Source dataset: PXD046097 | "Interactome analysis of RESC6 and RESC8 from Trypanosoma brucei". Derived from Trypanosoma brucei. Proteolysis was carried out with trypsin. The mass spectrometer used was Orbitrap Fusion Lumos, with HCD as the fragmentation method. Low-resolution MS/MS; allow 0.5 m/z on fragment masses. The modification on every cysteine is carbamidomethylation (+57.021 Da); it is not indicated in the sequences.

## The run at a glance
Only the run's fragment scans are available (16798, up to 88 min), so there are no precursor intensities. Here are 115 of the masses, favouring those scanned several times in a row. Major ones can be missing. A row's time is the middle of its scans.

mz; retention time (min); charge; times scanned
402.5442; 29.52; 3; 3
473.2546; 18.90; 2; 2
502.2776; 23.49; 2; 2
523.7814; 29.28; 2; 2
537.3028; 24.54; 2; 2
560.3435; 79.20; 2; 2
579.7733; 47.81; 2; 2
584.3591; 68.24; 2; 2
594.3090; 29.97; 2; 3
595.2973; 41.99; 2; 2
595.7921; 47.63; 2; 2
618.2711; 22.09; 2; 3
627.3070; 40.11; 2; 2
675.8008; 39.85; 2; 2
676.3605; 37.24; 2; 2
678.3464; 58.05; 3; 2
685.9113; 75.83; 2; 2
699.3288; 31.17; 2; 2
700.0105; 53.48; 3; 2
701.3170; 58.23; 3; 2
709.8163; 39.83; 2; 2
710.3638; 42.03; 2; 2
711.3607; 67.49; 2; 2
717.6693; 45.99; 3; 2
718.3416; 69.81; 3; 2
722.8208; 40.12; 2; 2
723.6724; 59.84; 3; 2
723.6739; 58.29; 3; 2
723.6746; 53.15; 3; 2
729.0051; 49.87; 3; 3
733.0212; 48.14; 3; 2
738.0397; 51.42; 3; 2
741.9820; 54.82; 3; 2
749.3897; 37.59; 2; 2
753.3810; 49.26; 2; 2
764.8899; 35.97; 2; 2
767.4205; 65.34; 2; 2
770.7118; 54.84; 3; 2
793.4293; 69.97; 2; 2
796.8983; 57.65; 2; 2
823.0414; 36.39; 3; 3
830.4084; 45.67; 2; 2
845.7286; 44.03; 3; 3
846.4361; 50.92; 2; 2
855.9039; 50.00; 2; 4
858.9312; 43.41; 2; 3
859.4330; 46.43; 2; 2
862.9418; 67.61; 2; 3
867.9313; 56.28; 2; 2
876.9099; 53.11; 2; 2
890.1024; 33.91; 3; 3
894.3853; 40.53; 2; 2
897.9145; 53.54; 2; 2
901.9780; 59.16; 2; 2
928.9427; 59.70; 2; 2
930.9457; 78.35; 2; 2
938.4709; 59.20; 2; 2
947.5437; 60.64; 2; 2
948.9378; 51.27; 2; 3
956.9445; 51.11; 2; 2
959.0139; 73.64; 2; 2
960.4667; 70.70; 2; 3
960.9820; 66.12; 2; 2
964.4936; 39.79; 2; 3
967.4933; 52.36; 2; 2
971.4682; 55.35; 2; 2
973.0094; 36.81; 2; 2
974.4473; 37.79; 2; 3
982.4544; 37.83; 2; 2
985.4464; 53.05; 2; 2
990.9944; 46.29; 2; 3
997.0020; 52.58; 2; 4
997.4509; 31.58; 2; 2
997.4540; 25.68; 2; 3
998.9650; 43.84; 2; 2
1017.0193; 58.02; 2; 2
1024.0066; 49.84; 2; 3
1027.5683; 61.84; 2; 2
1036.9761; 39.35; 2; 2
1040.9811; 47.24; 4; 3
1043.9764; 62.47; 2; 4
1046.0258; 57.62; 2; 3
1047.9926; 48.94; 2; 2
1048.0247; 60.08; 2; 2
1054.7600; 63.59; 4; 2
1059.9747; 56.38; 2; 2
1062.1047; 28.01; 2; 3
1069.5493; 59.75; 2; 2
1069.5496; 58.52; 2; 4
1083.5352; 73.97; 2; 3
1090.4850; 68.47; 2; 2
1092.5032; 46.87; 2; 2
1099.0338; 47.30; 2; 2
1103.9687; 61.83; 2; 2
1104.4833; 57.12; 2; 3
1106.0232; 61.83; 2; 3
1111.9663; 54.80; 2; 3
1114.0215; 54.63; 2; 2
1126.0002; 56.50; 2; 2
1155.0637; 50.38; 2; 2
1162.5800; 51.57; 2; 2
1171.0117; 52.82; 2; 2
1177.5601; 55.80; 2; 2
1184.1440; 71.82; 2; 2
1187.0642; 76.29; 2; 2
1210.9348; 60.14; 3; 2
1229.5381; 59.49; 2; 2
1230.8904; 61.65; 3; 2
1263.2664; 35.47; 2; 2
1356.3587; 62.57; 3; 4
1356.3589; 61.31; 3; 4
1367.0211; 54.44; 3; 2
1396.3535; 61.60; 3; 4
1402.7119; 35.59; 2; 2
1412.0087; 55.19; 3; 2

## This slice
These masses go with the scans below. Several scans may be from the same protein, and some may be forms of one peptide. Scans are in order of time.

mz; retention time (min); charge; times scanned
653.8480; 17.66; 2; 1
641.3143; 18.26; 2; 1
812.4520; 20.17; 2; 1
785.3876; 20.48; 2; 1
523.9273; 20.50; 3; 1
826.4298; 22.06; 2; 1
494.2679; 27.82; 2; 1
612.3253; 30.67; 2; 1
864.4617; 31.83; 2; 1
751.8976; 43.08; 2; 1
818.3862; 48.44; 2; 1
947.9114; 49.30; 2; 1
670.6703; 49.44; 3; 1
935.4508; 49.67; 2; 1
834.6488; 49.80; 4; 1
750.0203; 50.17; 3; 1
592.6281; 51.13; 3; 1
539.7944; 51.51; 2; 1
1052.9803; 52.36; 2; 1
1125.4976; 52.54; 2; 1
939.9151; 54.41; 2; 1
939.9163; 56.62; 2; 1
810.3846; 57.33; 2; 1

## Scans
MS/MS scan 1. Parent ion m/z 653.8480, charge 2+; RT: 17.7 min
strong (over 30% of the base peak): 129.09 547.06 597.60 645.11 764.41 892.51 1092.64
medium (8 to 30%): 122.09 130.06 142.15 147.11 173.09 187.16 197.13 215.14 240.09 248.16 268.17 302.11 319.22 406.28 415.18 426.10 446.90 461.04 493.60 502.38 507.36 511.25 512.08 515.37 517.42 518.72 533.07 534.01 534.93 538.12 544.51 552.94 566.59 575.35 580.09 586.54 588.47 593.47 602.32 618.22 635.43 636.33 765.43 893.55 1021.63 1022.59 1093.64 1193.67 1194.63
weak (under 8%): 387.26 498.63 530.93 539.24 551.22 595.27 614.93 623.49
Matched peaks: 147.11 -> y1, 248.16 -> y2, 319.22 -> y3, 406.28 -> y4, 507.36 -> y5, 635.43 -> y6, 764.41 -> y7, 892.51 -> y8, 446.90 -> y8++, 1021.63 -> y9, 511.25 -> y9++, 1092.64 -> y10, 547.06 -> y10++, 1193.67 -> y11, 597.60 -> y11++, 215.14 -> b2, 415.18 -> b4, 129.09 -> y1-H2O, 197.13 -> b2-H2O, 268.17 -> b3-H2O, 187.16 -> a2, 387.26 -> a4, 515.37 -> a5, 645.11 -> precursor-H2O++, 765.43 -> y7 M+1, 893.55 -> y8 M+1, 1022.59 -> y9 M+1, 1093.64 -> y10 M+1, 1194.63 -> y11 M+1
Proposed peptide: ITAEKEQTSATK (high)
Protein: Uncharacterized protein (Tb04.2L9.800, Q581S8)

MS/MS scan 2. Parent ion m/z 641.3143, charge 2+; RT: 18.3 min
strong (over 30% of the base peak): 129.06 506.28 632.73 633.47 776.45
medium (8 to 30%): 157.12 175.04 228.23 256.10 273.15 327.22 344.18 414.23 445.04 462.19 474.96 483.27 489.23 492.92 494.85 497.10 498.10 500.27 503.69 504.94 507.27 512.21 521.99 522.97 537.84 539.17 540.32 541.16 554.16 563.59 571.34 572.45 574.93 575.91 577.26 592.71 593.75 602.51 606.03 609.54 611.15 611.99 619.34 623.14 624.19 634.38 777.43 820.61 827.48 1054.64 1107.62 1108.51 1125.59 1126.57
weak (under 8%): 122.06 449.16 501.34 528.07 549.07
Matched peaks: 175.04 -> y1, 462.19 -> y4, 776.45 -> y7, 1125.59 -> y10, 563.59 -> y10++, 506.28 -> b4, 820.61 -> b7, 1107.62 -> b10, 157.12 -> y1-H2O, 489.23 -> b4-NH3, 129.06 -> a1, 632.73 -> precursor-H2O++, 507.27 -> b4 M+1, 777.43 -> y7 M+1, 1108.51 -> b10 M+1, 1126.57 -> y10 M+1
Proposed peptide: RFSDKGEGTER (high)
Protein: Uncharacterized protein (Tb11.39.0010, Q386X1)

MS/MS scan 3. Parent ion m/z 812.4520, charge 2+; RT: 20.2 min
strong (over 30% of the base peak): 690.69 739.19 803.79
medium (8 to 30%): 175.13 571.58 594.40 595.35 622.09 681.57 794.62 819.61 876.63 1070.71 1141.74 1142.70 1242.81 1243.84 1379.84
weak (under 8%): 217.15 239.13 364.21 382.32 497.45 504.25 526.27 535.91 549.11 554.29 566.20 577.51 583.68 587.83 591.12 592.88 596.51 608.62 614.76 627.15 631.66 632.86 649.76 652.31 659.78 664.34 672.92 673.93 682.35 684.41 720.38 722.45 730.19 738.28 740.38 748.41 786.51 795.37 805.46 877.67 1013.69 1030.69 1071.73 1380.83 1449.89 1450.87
Matched peaks: 175.13 -> y1, 497.45 -> y4, 594.40 -> y5, 722.45 -> y6, 819.61 -> y7, 876.63 -> y8, 1013.69 -> y9, 1070.71 -> y10, 535.91 -> y10++, 1141.74 -> y11, 571.58 -> y11++, 1242.81 -> y12, 622.09 -> y12++, 1379.84 -> y13, 690.69 -> y13++, 739.19 -> y14++, 554.29 -> b5, 748.41 -> b7, 805.46 -> b8, 1030.69 -> b10, 1449.89 -> b14, 577.51 -> y5-NH3, 681.57 -> y13-H2O++, 364.21 -> b3-H2O, 217.15 -> a2, 526.27 -> a5, 803.79 -> precursor-H2O++, 595.35 -> y5 M+1, 877.67 -> y8 M+1, 1071.73 -> y10 M+1, 1142.70 -> y11 M+1, 1243.84 -> y12 M+1, 1380.83 -> y13 M+1, 1450.87 -> b14 M+1
Proposed peptide: FPHTAGHGPKPPPKR (high)
Protein: Uncharacterized protein (Tb11.39.0010, Q386X1)

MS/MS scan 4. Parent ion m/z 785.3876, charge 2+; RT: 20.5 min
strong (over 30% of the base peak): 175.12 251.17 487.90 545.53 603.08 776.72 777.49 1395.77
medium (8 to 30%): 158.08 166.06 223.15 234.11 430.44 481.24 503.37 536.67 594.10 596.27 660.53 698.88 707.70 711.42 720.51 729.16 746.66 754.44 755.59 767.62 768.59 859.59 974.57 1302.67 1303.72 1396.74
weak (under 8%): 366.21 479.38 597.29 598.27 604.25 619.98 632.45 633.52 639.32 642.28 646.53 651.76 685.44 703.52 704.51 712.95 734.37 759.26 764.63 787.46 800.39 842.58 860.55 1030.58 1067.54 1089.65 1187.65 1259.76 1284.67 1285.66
Matched peaks: 175.12 -> y1, 503.37 -> y4, 632.45 -> y5, 859.59 -> y7, 430.44 -> y7++, 974.57 -> y8, 487.90 -> y8++, 1089.65 -> y9, 545.53 -> y9++, 603.08 -> y10++, 660.53 -> y11++, 729.16 -> y12++, 251.17 -> b2, 366.21 -> b3, 481.24 -> b4, 596.27 -> b5, 711.42 -> b6, 1067.54 -> b9, 1395.77 -> b12, 158.08 -> y1-NH3, 842.58 -> y7-NH3, 1187.65 -> y10-NH3, 1302.67 -> y11-NH3, 223.15 -> a2, 776.72 -> precursor-H2O++, 597.29 -> b5 M+1, 860.55 -> y7 M+1, 1303.72 -> y11-NH3 M+1, 1396.74 -> b12 M+1
Proposed peptide: LHDDDDARESLKR (high)
Protein: Uncharacterized protein (Tb11.39.0010, Q386X1)

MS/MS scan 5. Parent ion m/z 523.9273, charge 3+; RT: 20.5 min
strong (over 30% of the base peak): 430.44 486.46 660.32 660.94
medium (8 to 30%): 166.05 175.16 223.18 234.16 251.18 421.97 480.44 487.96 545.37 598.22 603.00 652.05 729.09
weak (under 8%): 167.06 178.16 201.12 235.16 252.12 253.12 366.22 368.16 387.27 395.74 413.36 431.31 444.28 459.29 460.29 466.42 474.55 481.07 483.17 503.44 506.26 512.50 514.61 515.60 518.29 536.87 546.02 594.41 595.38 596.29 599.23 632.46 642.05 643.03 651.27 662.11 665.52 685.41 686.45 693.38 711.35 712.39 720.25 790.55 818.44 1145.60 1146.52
Same neutral mass as scan 4, at another charge and at about the same time. Recurring here: that scan's y4, y5, y7++, y8++, y9++, y10++, y11++ and y12++.
Matched peaks: 175.16 -> y1, 503.44 -> y4, 632.46 -> y5, 430.44 -> y7++, 487.96 -> y8++, 545.37 -> y9++, 603.00 -> y10++, 660.32 -> y11++, 729.09 -> y12++, 486.46 -> y12+++, 251.18 -> b2, 366.22 -> b3, 711.35 -> b6, 480.44 -> y12-H2O+++, 234.16 -> b2-NH3, 693.38 -> b6-H2O, 223.18 -> a2, 712.39 -> b6 M+1
Proposed peptide: LHDDDDARESLKR (high)
Protein: Uncharacterized protein (Tb11.39.0010, Q386X1)

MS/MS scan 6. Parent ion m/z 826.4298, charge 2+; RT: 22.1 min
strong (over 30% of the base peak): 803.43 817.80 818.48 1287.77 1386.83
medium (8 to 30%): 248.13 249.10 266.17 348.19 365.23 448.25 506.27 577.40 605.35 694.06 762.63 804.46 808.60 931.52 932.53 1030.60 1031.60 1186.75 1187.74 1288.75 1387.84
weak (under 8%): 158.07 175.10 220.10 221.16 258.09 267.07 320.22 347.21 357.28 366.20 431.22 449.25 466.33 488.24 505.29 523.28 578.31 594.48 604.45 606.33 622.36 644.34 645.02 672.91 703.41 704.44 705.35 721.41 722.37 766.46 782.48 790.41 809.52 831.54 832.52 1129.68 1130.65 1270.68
Matched peaks: 175.10 -> y1, 448.25 -> y4, 577.40 -> y5, 803.43 -> y7, 931.52 -> y8, 1030.60 -> y9, 1129.68 -> y10, 1186.75 -> y11, 1287.77 -> y12, 644.34 -> y12++, 1386.83 -> y13, 694.06 -> y13++, 762.63 -> y14++, 266.17 -> b2, 365.23 -> b3, 466.33 -> b4, 523.28 -> b5, 622.36 -> b6, 721.41 -> b7, 158.07 -> y1-NH3, 431.22 -> y4-NH3, 1270.68 -> y12-NH3, 248.13 -> b2-H2O, 249.10 -> b2-NH3, 347.21 -> b3-H2O, 348.19 -> b3-NH3, 505.29 -> b5-H2O, 506.27 -> b5-NH3, 604.45 -> b6-H2O, 605.35 -> b6-NH3, 703.41 -> b7-H2O, 704.44 -> b7-NH3, 831.54 -> b8-H2O, 817.80 -> precursor-H2O++, 366.20 -> b3 M+1, 578.31 -> y5 M+1, 606.33 -> b6-NH3 M+1, 705.35 -> b7-NH3 M+1, 804.46 -> y7 M+1, 932.53 -> y8 M+1, 1031.60 -> y9 M+1, 1130.65 -> y10 M+1, 1187.74 -> y11 M+1, 1288.75 -> y12 M+1, 1387.84 -> y13 M+1
Proposed peptide: QHVTGVVKPEESGER (high)
Protein: Uncharacterized protein (Tb11.39.0010, Q386X1)

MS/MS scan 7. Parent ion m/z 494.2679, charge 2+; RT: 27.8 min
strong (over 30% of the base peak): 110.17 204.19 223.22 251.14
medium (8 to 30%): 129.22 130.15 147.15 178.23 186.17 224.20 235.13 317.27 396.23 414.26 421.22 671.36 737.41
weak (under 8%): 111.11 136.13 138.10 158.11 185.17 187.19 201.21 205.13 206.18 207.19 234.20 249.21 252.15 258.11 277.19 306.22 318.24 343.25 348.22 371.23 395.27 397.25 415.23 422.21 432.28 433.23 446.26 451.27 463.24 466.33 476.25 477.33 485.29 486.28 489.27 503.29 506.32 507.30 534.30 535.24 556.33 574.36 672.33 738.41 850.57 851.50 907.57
Matched peaks: 147.15 -> y1, 204.19 -> y2, 317.27 -> y3, 432.28 -> y4, 503.29 -> y5, 574.36 -> y6, 737.41 -> y7, 850.57 -> y8, 251.14 -> b2, 414.26 -> b3, 671.36 -> b6, 421.22 -> b8++, 129.22 -> y1-H2O, 186.17 -> y2-H2O, 396.23 -> b3-H2O, 223.22 -> a2, 136.13 -> immonium Y, 433.23 -> y4 M+1, 672.33 -> b6 M+1, 738.41 -> y7 M+1, 851.50 -> y8 M+1
Proposed peptide: HIYAADIGK (high)
Protein: Uncharacterized protein (Tb11.39.0010, Q386X1)

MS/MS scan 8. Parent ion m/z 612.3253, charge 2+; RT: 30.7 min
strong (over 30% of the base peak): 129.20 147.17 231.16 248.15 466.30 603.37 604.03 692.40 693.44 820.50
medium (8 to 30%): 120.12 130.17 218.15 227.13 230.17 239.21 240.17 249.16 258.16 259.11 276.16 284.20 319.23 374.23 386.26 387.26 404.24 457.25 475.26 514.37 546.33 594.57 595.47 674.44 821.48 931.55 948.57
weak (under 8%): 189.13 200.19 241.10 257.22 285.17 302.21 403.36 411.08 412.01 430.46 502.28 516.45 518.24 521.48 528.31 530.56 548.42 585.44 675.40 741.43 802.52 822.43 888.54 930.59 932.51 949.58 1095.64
Matched peaks: 147.17 -> y1, 218.15 -> y2, 319.23 -> y3, 466.30 -> y4, 692.40 -> y6, 820.50 -> y7, 948.57 -> y8, 475.26 -> y8++, 1095.64 -> y9, 548.42 -> y9++, 276.16 -> b2, 404.24 -> b3, 129.20 -> y1-H2O, 200.19 -> y2-H2O, 302.21 -> y3-NH3, 674.44 -> y6-H2O, 802.52 -> y7-H2O, 930.59 -> y8-H2O, 931.55 -> y8-NH3, 258.16 -> b2-H2O, 386.26 -> b3-H2O, 387.26 -> b3-NH3, 514.37 -> b4-H2O, 741.43 -> b6-NH3, 888.54 -> b7-NH3, 248.15 -> a2, 603.37 -> precursor-H2O++, 120.12 -> immonium F, 693.44 -> y6 M+1, 821.48 -> y7 M+1, 932.51 -> y8-NH3 M+1, 949.58 -> y8 M+1
Proposed peptide: QFQKPEFTAK (high)
Protein: Uncharacterized protein (Tb11.39.0010, Q386X1)

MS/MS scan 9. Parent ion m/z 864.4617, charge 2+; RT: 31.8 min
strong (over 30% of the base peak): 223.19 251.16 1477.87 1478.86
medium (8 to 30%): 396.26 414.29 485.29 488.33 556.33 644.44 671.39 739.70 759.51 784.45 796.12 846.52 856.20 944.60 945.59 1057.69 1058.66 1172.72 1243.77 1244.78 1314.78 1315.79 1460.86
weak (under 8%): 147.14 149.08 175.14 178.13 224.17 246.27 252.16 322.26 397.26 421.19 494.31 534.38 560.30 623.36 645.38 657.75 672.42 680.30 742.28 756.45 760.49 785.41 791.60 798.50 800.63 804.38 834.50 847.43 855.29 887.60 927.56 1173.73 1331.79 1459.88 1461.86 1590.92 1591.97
Relative to scan 7, the neutral mass is about 740.39 Da heavier. Recurring here: scan 7's b2, b3, b6 and y1. Moved by the same mass, divided by the ion's charge: scan 7's b8++ to 791.60 (b15++ here), y2 to 944.60 (y9 here), y3 to 1057.69 (y10 here), y4 to 1172.72 (y11 here), y5 to 1243.77 (y12 here).
Matched peaks: 147.14 -> y1, 246.27 -> y2, 488.33 -> y4, 644.44 -> y6, 759.51 -> y7, 887.60 -> y8, 944.60 -> y9, 1057.69 -> y10, 1172.72 -> y11, 1243.77 -> y12, 1314.78 -> y13, 1477.87 -> y14, 739.70 -> y14++, 1590.92 -> y15, 796.12 -> y15++, 251.16 -> b2, 414.29 -> b3, 485.29 -> b4, 556.33 -> b5, 671.39 -> b6, 784.45 -> b7, 791.60 -> b15++, 927.56 -> y9-NH3, 1459.88 -> y14-H2O, 1460.86 -> y14-NH3, 396.26 -> b3-H2O, 223.19 -> a2, 756.45 -> a7, 645.38 -> y6 M+1, 672.42 -> b6 M+1, 760.49 -> y7 M+1, 785.41 -> b7 M+1, 945.59 -> y9 M+1, 1058.66 -> y10 M+1, 1173.73 -> y11 M+1, 1244.78 -> y12 M+1, 1315.79 -> y13 M+1, 1461.86 -> y14-NH3 M+1, 1478.86 -> y14 M+1, 1591.97 -> y15 M+1
Proposed peptide: HIYAADIGKDGVNQVK (high)
Protein: Uncharacterized protein (Tb11.39.0010, Q386X1)

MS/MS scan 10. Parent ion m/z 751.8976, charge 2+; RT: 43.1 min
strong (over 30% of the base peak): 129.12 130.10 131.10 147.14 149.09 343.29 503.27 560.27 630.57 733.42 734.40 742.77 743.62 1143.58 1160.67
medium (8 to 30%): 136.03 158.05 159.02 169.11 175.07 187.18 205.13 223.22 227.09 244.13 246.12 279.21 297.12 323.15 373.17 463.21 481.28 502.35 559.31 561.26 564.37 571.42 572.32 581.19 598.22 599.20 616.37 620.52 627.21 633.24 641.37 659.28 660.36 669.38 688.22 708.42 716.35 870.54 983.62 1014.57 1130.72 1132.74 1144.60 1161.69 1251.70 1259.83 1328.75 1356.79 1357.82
Matched peaks: 147.14 -> y1, 246.12 -> y2, 343.29 -> y3, 870.54 -> y7, 983.62 -> y8, 1130.72 -> y9, 1259.83 -> y10, 630.57 -> y10++, 244.13 -> b2, 373.17 -> b3, 633.24 -> b5, 1160.67 -> b9, 129.12 -> y1-H2O, 227.09 -> b2-NH3, 503.27 -> b4-NH3, 616.37 -> b5-NH3, 1014.57 -> b8-NH3, 1143.58 -> b9-NH3, 1328.75 -> a11, 1356.79 -> b11 or y11-H2O, 742.77 -> precursor-H2O++, 1144.60 -> b9-NH3 M+1, 1161.69 -> b9 M+1
Proposed peptide: QDEFLLREEPVK (high)
Protein: ATP synthase subunit delta, mitochondrial (Tb427.06.4990, P0DPG2)

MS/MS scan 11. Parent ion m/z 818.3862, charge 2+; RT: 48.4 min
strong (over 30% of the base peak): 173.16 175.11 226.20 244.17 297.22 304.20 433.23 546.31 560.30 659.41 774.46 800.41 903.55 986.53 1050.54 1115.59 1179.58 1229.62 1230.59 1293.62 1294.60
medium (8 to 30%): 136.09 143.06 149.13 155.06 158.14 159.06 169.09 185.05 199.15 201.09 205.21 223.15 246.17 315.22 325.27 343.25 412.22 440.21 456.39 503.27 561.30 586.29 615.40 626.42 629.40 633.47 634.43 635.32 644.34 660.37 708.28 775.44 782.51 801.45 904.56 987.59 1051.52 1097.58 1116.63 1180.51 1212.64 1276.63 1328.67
Matched peaks: 175.11 -> y1, 304.20 -> y2, 433.23 -> y3, 546.31 -> y4, 659.41 -> y5, 774.46 -> y6, 903.55 -> y7, 1050.54 -> y8, 1179.58 -> y9, 1293.62 -> y10, 143.06 -> b2, 244.17 -> b3, 343.25 -> b4, 586.29 -> b6, 158.14 -> y1-NH3, 226.20 -> b3-H2O, 325.27 -> b4-H2O, 440.21 -> b5-NH3, 315.22 -> a4, 660.37 -> y5 M+1, 775.44 -> y6 M+1, 904.56 -> y7 M+1, 1051.52 -> y8 M+1, 1180.51 -> y9 M+1, 1294.60 -> y10 M+1
Proposed peptide: AATVNEM[Oxidation]EDLLEER (high)
Protein: Uncharacterized protein (Tb11.39.0010, Q386X1)

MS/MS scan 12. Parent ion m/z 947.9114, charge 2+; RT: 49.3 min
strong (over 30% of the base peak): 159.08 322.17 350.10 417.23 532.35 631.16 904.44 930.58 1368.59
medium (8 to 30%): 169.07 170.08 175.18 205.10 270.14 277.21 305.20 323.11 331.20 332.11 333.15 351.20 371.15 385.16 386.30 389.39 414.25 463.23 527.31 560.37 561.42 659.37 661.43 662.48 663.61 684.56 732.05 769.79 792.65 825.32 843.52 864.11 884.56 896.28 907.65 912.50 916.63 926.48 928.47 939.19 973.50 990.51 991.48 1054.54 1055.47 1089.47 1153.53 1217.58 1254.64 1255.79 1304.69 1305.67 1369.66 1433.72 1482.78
Matched peaks: 175.18 -> y1, 417.23 -> y3, 532.35 -> y4, 631.16 -> y5, 1054.54 -> y8, 1217.58 -> y9, 350.10 -> b2, 463.23 -> b3, 560.37 -> b4-NH3, 661.43 -> b5-NH3, 322.17 -> a2, 939.19 -> precursor-H2O++, 351.20 -> b2 M+1
Proposed peptide: WYLNTYM[Oxidation]EM[Oxidation]VDNQR (high)
Protein: Uncharacterized protein (Tb11.39.0010, Q386X1)

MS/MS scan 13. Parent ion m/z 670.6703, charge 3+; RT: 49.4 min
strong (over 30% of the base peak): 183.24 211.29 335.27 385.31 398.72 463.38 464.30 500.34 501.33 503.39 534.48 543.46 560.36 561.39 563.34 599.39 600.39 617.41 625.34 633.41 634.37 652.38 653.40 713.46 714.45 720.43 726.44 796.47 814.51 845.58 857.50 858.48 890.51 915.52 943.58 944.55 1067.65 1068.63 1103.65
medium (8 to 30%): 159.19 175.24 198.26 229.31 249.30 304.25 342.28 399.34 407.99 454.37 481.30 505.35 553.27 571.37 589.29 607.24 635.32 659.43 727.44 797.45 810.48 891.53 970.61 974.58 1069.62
Matched peaks: 335.27 -> y3, 464.30 -> y4, 563.34 -> y5, 726.44 -> y6, 857.50 -> y7, 970.61 -> y8, 1067.65 -> y9, 534.48 -> y9++, 385.31 -> b3, 500.34 -> b4, 599.39 -> b5, 713.46 -> b6, 814.51 -> b7, 407.99 -> b7++, 943.58 -> b8, 796.47 -> b7-H2O, 571.37 -> a5, 501.33 -> b4 M+1, 600.39 -> b5 M+1, 714.45 -> b6 M+1, 727.44 -> y6 M+1, 858.48 -> y7 M+1, 944.55 -> b8 M+1, 1068.63 -> y9 M+1
Proposed peptide: RLDDVNTEPLMYVETSK (high)
Protein: Uncharacterized protein (Tb11.39.0010, Q386X1)

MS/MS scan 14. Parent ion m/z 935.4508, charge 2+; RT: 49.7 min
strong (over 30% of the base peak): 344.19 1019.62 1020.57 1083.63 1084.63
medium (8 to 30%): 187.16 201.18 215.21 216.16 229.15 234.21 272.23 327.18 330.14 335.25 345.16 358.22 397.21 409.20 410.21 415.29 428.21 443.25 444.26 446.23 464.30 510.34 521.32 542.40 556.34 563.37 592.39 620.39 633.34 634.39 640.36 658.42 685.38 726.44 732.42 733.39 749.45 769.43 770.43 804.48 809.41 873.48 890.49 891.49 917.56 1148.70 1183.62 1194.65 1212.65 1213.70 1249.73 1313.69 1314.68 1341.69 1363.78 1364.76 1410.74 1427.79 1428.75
Compared with scan 13, the neutral mass is about 140.10 Da lighter. The peaks in common include scan 13's y3, y4, y5 and y6.
Matched peaks: 234.21 -> y2, 335.25 -> y3, 464.30 -> y4, 563.37 -> y5, 726.44 -> y6, 873.48 -> y7, 1083.63 -> y9, 542.40 -> y9++, 1212.65 -> y10, 1313.69 -> y11, 1427.79 -> y12, 229.15 -> b2, 344.19 -> b3, 443.25 -> b4, 658.42 -> b6, 216.16 -> y2-H2O, 1194.65 -> y10-H2O, 1410.74 -> y12-NH3, 640.36 -> b6-H2O, 769.43 -> b7-H2O, 770.43 -> b7-NH3, 201.18 -> a2, 415.29 -> a4, 1084.63 -> y9 M+1, 1213.70 -> y10 M+1, 1314.68 -> y11 M+1, 1428.75 -> y12 M+1
Proposed peptide: LDDVNTEPLM[Oxidation]YVETSK (high)
Protein: Uncharacterized protein (Tb11.39.0010, Q386X1)

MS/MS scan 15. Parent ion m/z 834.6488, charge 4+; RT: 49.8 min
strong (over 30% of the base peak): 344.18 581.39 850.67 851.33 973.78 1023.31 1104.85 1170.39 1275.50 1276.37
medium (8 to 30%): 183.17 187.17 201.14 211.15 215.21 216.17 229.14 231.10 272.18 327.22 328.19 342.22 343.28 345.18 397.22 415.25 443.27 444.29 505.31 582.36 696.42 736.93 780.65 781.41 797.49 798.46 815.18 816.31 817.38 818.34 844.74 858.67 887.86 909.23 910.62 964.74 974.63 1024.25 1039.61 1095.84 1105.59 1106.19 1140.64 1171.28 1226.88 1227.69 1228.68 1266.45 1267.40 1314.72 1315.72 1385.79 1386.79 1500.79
Against scan 14, this peptide measures about 1465.68 Da heavier. The peaks in common include scan 14's b2, b3 and b4. Shifted by that mass, divided by the ion's charge: scan 14's y9++ to 1275.50 (y23++ here).
Matched peaks: 272.18 -> y2, 343.28 -> y3, 444.29 -> y4, 581.39 -> y5, 696.42 -> y6, 797.49 -> y7, 910.62 -> y8, 1039.61 -> y9, 1140.64 -> y10, 1227.69 -> y11, 1314.72 -> y12, 1385.79 -> y13, 1500.79 -> y14, 815.18 -> y15++, 858.67 -> y16++, 909.23 -> y17++, 973.78 -> y18++, 1023.31 -> y19++, 1104.85 -> y20++, 736.93 -> y20+++, 1170.39 -> y21++, 780.65 -> y21+++, 1226.88 -> y22++, 818.34 -> y22+++, 1275.50 -> y23++, 850.67 -> y23+++, 229.14 -> b2, 344.18 -> b3, 443.27 -> b4, 211.15 -> b2-H2O, 201.14 -> a2, 415.25 -> a4, 582.36 -> y5 M+1, 798.46 -> y7 M+1, 1228.68 -> y11 M+1, 1315.72 -> y12 M+1, 1386.79 -> y13 M+1
Proposed peptide: LDDVNTEPLMYVETSKDASSTELTDHTAPR (high)
Protein: Uncharacterized protein (Tb11.39.0010, Q386X1)

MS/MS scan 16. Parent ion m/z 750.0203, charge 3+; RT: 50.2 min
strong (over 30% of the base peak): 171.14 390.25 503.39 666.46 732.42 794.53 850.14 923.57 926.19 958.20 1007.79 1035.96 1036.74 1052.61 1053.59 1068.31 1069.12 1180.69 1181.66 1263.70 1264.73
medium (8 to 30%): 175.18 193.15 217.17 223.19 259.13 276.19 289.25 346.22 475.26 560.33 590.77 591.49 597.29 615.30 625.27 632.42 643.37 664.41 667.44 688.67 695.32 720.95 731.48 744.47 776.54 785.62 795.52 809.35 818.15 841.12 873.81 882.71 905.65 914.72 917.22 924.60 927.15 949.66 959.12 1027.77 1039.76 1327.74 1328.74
Matched peaks: 175.18 -> y1, 289.25 -> y2, 390.25 -> y3, 503.39 -> y4, 666.46 -> y5, 794.53 -> y6, 923.57 -> y7, 1052.61 -> y8, 1180.69 -> y9, 1327.74 -> y10, 664.41 -> y10++, 720.95 -> y11++, 785.62 -> y12++, 850.14 -> y13++, 914.72 -> y14++, 958.20 -> y15++, 1039.76 -> y16++, 1068.31 -> y17++, 171.14 -> b2, 873.81 -> b14++, 841.12 -> y13-H2O++, 776.54 -> y6-H2O or y12-H2O++, 905.65 -> y14-H2O++ or y7-H2O, 744.47 -> precursor-H2O+++, 667.44 -> y5 M+1, 795.52 -> y6 M+1, 924.60 -> y7 M+1, 1053.59 -> y8 M+1, 1181.66 -> y9 M+1, 1328.74 -> y10 M+1
Proposed peptide: IGYSEEEIM[Oxidation]KEEQYLTNR (high)
Protein: Uncharacterized protein (Tb11.39.0010, Q386X1)

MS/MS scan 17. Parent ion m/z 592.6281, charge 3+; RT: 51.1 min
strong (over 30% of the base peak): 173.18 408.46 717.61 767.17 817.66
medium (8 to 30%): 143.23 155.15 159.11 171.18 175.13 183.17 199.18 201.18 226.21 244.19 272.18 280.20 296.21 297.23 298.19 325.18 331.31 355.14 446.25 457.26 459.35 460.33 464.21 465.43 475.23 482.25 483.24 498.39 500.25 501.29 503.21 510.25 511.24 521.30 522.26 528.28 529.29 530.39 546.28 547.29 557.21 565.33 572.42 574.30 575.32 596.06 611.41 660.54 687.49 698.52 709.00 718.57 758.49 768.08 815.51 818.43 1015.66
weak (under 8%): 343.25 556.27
Relative to scan 11, this peptide measures about 140.10 Da heavier. Recurring here: that scan's b2, b3, b4 and y1.
Matched peaks: 175.13 -> y1, 331.31 -> y2, 460.33 -> y3, 815.51 -> y6, 408.46 -> y6++, 596.06 -> y9++, 660.54 -> y10++, 717.61 -> y11++, 767.17 -> y12++, 817.66 -> y13++, 143.23 -> b2, 244.19 -> b3, 343.25 -> b4, 457.26 -> b5, 226.21 -> b3-H2O, 325.18 -> b4-H2O
Proposed peptide: AATVNEMEDLLEERR (high)
Protein: Uncharacterized protein (Tb11.39.0010, Q386X1)

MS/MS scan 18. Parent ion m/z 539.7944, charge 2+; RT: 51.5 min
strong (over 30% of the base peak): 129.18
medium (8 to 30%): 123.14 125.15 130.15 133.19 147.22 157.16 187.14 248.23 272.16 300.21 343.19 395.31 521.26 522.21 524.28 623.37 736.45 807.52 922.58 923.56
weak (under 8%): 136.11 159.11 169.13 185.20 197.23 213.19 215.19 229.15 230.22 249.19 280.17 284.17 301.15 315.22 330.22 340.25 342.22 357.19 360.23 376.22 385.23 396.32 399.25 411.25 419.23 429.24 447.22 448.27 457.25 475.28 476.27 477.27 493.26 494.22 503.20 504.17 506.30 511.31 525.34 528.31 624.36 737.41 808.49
Matched peaks: 147.22 -> y1, 248.23 -> y2, 395.31 -> y3, 524.28 -> y4, 623.37 -> y5, 736.45 -> y6, 807.52 -> y7, 922.58 -> y8, 511.31 -> y9++, 157.16 -> b2, 272.16 -> b3, 343.19 -> b4, 506.30 -> y4-H2O, 129.18 -> a2, 315.22 -> a4, 396.32 -> y3 M+1, 525.34 -> y4 M+1, 624.36 -> y5 M+1, 737.41 -> y6 M+1, 808.49 -> y7 M+1, 923.56 -> y8 M+1
Proposed peptide: GVDALVEFTK (high)
Protein: Uncharacterized protein (Tb11.39.0010, Q386X1)

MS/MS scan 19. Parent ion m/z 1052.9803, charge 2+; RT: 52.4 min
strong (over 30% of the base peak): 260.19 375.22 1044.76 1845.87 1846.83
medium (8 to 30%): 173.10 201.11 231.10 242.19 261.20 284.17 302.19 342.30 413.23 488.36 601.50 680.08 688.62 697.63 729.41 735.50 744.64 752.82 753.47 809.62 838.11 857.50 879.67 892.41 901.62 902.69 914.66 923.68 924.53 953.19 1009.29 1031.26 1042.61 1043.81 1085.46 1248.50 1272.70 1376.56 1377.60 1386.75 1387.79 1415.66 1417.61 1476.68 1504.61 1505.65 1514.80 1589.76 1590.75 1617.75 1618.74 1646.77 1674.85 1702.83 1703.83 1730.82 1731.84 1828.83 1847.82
Matched peaks: -
Proposed peptide: none found

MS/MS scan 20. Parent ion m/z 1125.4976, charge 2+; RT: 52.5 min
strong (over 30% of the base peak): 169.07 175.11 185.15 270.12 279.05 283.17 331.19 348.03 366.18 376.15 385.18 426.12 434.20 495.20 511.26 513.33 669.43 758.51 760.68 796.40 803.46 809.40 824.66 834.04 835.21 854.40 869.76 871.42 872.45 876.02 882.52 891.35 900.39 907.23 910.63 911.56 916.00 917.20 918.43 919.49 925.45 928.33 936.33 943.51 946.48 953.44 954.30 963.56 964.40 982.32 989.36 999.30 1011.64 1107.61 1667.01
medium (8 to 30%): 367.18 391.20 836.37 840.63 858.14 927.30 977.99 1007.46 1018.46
Matched peaks: -
Proposed peptide: unassigned

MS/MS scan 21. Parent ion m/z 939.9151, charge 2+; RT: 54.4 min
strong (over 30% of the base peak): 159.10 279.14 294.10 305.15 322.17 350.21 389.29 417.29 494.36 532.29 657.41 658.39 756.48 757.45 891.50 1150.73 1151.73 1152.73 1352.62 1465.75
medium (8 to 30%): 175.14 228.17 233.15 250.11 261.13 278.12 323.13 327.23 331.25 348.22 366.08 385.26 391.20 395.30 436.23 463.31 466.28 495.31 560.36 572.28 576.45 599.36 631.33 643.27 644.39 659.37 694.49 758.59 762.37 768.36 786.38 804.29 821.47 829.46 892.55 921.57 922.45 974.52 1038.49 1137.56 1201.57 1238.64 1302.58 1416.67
Relative to scan 12, the neutral mass is about 15.99 Da lighter. The peaks in common include that scan's b2, b3, y1, y3, y4 and y5. Moved by the same mass: that scan's y8 to 1038.49, y9 to 1201.57.
Matched peaks: 175.14 -> y1, 417.29 -> y3, 532.29 -> y4, 631.33 -> y5, 762.37 -> y6, 891.50 -> y7, 1038.49 -> y8, 1201.57 -> y9, 1302.58 -> y10, 1416.67 -> y11, 350.21 -> b2, 463.31 -> b3, 560.36 -> b4-NH3, 322.17 -> a2, 892.55 -> y7 M+1
Proposed peptide: WYLNTYM[Oxidation]EMVDNQR (high)
Protein: Uncharacterized protein (Tb11.39.0010, Q386X1)

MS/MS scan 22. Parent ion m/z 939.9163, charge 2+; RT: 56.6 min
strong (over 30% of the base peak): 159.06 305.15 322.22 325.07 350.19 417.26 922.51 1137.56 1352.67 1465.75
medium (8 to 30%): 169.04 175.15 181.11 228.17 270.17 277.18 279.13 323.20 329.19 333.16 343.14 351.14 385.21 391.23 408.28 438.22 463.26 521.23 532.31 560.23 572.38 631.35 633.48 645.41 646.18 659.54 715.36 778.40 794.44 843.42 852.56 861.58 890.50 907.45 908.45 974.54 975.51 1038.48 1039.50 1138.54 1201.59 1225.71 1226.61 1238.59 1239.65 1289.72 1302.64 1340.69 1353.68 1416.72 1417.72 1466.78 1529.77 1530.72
Same precursor as scan 21, but 2 min later. A modification may sit on another residue here, which would move the fragments between the two sites. Recurring here: scan 21's y1, y3, y4, y5, y8, y9, y10 and y11.
Matched peaks: 175.15 -> y1, 417.26 -> y3, 532.31 -> y4, 631.35 -> y5, 778.40 -> y6, 907.45 -> y7, 1038.48 -> y8, 1201.59 -> y9, 1302.64 -> y10, 1416.72 -> y11, 1529.77 -> y12, 350.19 -> b2, 463.26 -> b3, 560.23 -> b4-NH3, 322.22 -> a2, 351.14 -> b2 M+1, 908.45 -> y7 M+1, 1039.50 -> y8 M+1, 1417.72 -> y11 M+1, 1530.72 -> y12 M+1
Proposed peptide: WYLNTYMEM[Oxidation]VDNQR (high)
Protein: Uncharacterized protein (Tb11.39.0010, Q386X1)

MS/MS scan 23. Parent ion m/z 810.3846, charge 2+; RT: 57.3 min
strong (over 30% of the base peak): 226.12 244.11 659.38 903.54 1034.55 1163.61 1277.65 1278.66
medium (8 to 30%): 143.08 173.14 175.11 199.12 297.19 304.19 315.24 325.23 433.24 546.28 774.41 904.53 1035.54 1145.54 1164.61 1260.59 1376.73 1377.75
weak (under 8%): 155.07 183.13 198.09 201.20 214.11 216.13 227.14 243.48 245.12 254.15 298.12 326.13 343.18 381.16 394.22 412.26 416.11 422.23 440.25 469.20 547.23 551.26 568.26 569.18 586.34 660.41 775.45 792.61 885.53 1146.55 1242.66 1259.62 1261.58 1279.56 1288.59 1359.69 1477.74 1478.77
Compared with scan 11, the neutral mass is about 16.00 Da lighter. Recurring here: scan 11's b6, y1, y2, y3, y4, y5, y6 and y7. Moved by the same mass: that scan's y8 to 1034.55, y9 to 1163.61, y10 to 1277.65.
Matched peaks: 175.11 -> y1, 304.19 -> y2, 433.24 -> y3, 546.28 -> y4, 659.38 -> y5, 774.41 -> y6, 903.54 -> y7, 1034.55 -> y8, 1163.61 -> y9, 1277.65 -> y10, 1376.73 -> y11, 1477.74 -> y12, 143.08 -> b2, 244.11 -> b3, 343.18 -> b4, 586.34 -> b6, 416.11 -> y3-NH3, 885.53 -> y7-H2O, 1145.54 -> y9-H2O, 1259.62 -> y10-H2O, 1260.59 -> y10-NH3, 1359.69 -> y11-NH3, 226.12 -> b3-H2O, 325.23 -> b4-H2O, 440.25 -> b5-NH3, 568.26 -> b6-H2O, 569.18 -> b6-NH3, 216.13 -> a3, 315.24 -> a4, 1288.59 -> a12, 547.23 -> y4 M+1, 660.41 -> y5 M+1, 775.45 -> y6 M+1, 904.53 -> y7 M+1, 1035.54 -> y8 M+1, 1164.61 -> y9 M+1, 1261.58 -> y10-NH3 M+1, 1278.66 -> y10 M+1, 1377.75 -> y11 M+1, 1478.77 -> y12 M+1
Proposed peptide: AATVNEMEDLLEER (high)
Protein: Uncharacterized protein (Tb11.39.0010, Q386X1)

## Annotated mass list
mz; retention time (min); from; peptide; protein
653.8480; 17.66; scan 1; ITAEKEQTSATK; Tb04.2L9.800
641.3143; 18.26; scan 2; RFSDKGEGTER; Uncharacterized protein (Q386X1)
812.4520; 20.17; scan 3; FPHTAGHGPKPPPKR; Uncharacterized protein (Q386X1)
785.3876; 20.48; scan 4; LHDDDDARESLKR; Uncharacterized protein (Q386X1)
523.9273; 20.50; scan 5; LHDDDDARESLKR; Uncharacterized protein (Q386X1)
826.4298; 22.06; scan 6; QHVTGVVKPEESGER; Uncharacterized protein (Q386X1)
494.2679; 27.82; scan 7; HIYAADIGK; Uncharacterized protein (Q386X1)
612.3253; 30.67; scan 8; QFQKPEFTAK; Uncharacterized protein (Q386X1)
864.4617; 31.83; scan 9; HIYAADIGKDGVNQVK; Uncharacterized protein (Q386X1)
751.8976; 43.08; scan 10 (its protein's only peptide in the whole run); QDEFLLREEPVK; Tb427.06.4990 (rests on one peptide)
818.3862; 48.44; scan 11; AATVNEM[Oxidation]EDLLEER; Uncharacterized protein (Q386X1)
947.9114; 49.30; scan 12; WYLNTYM[Oxidation]EM[Oxidation]VDNQR; Uncharacterized protein (Q386X1)
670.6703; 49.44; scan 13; RLDDVNTEPLMYVETSK; Uncharacterized protein (Q386X1)
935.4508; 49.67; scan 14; LDDVNTEPLM[Oxidation]YVETSK; Uncharacterized protein (Q386X1)
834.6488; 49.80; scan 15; LDDVNTEPLMYVETSKDASSTELTDHTAPR; Uncharacterized protein (Q386X1)
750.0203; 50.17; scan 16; IGYSEEEIM[Oxidation]KEEQYLTNR; Uncharacterized protein (Q386X1)
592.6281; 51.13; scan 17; AATVNEMEDLLEERR; Uncharacterized protein (Q386X1)
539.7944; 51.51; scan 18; GVDALVEFTK; Uncharacterized protein (Q386X1)
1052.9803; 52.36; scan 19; not assigned; -
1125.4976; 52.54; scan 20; not assigned; -
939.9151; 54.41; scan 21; WYLNTYM[Oxidation]EMVDNQR; Uncharacterized protein (Q386X1)
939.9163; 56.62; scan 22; WYLNTYMEM[Oxidation]VDNQR; Uncharacterized protein (Q386X1)
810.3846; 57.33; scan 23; AATVNEMEDLLEER; Uncharacterized protein (Q386X1)

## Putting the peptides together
- Scans 2, 3, 4, 5, 6, 7, 8, 9, 11, 12, 13, 14, 15, 16, 17, 18, 21, 22 and 23: 15 peptides of Uncharacterized protein (Tb11.39.0010, Q386X1). These scans cover residues 32-41, 46-90, 136-145, 202-219, 242-256, 295-310, 409-433, 441-453 and 464-478 of its 495 residues.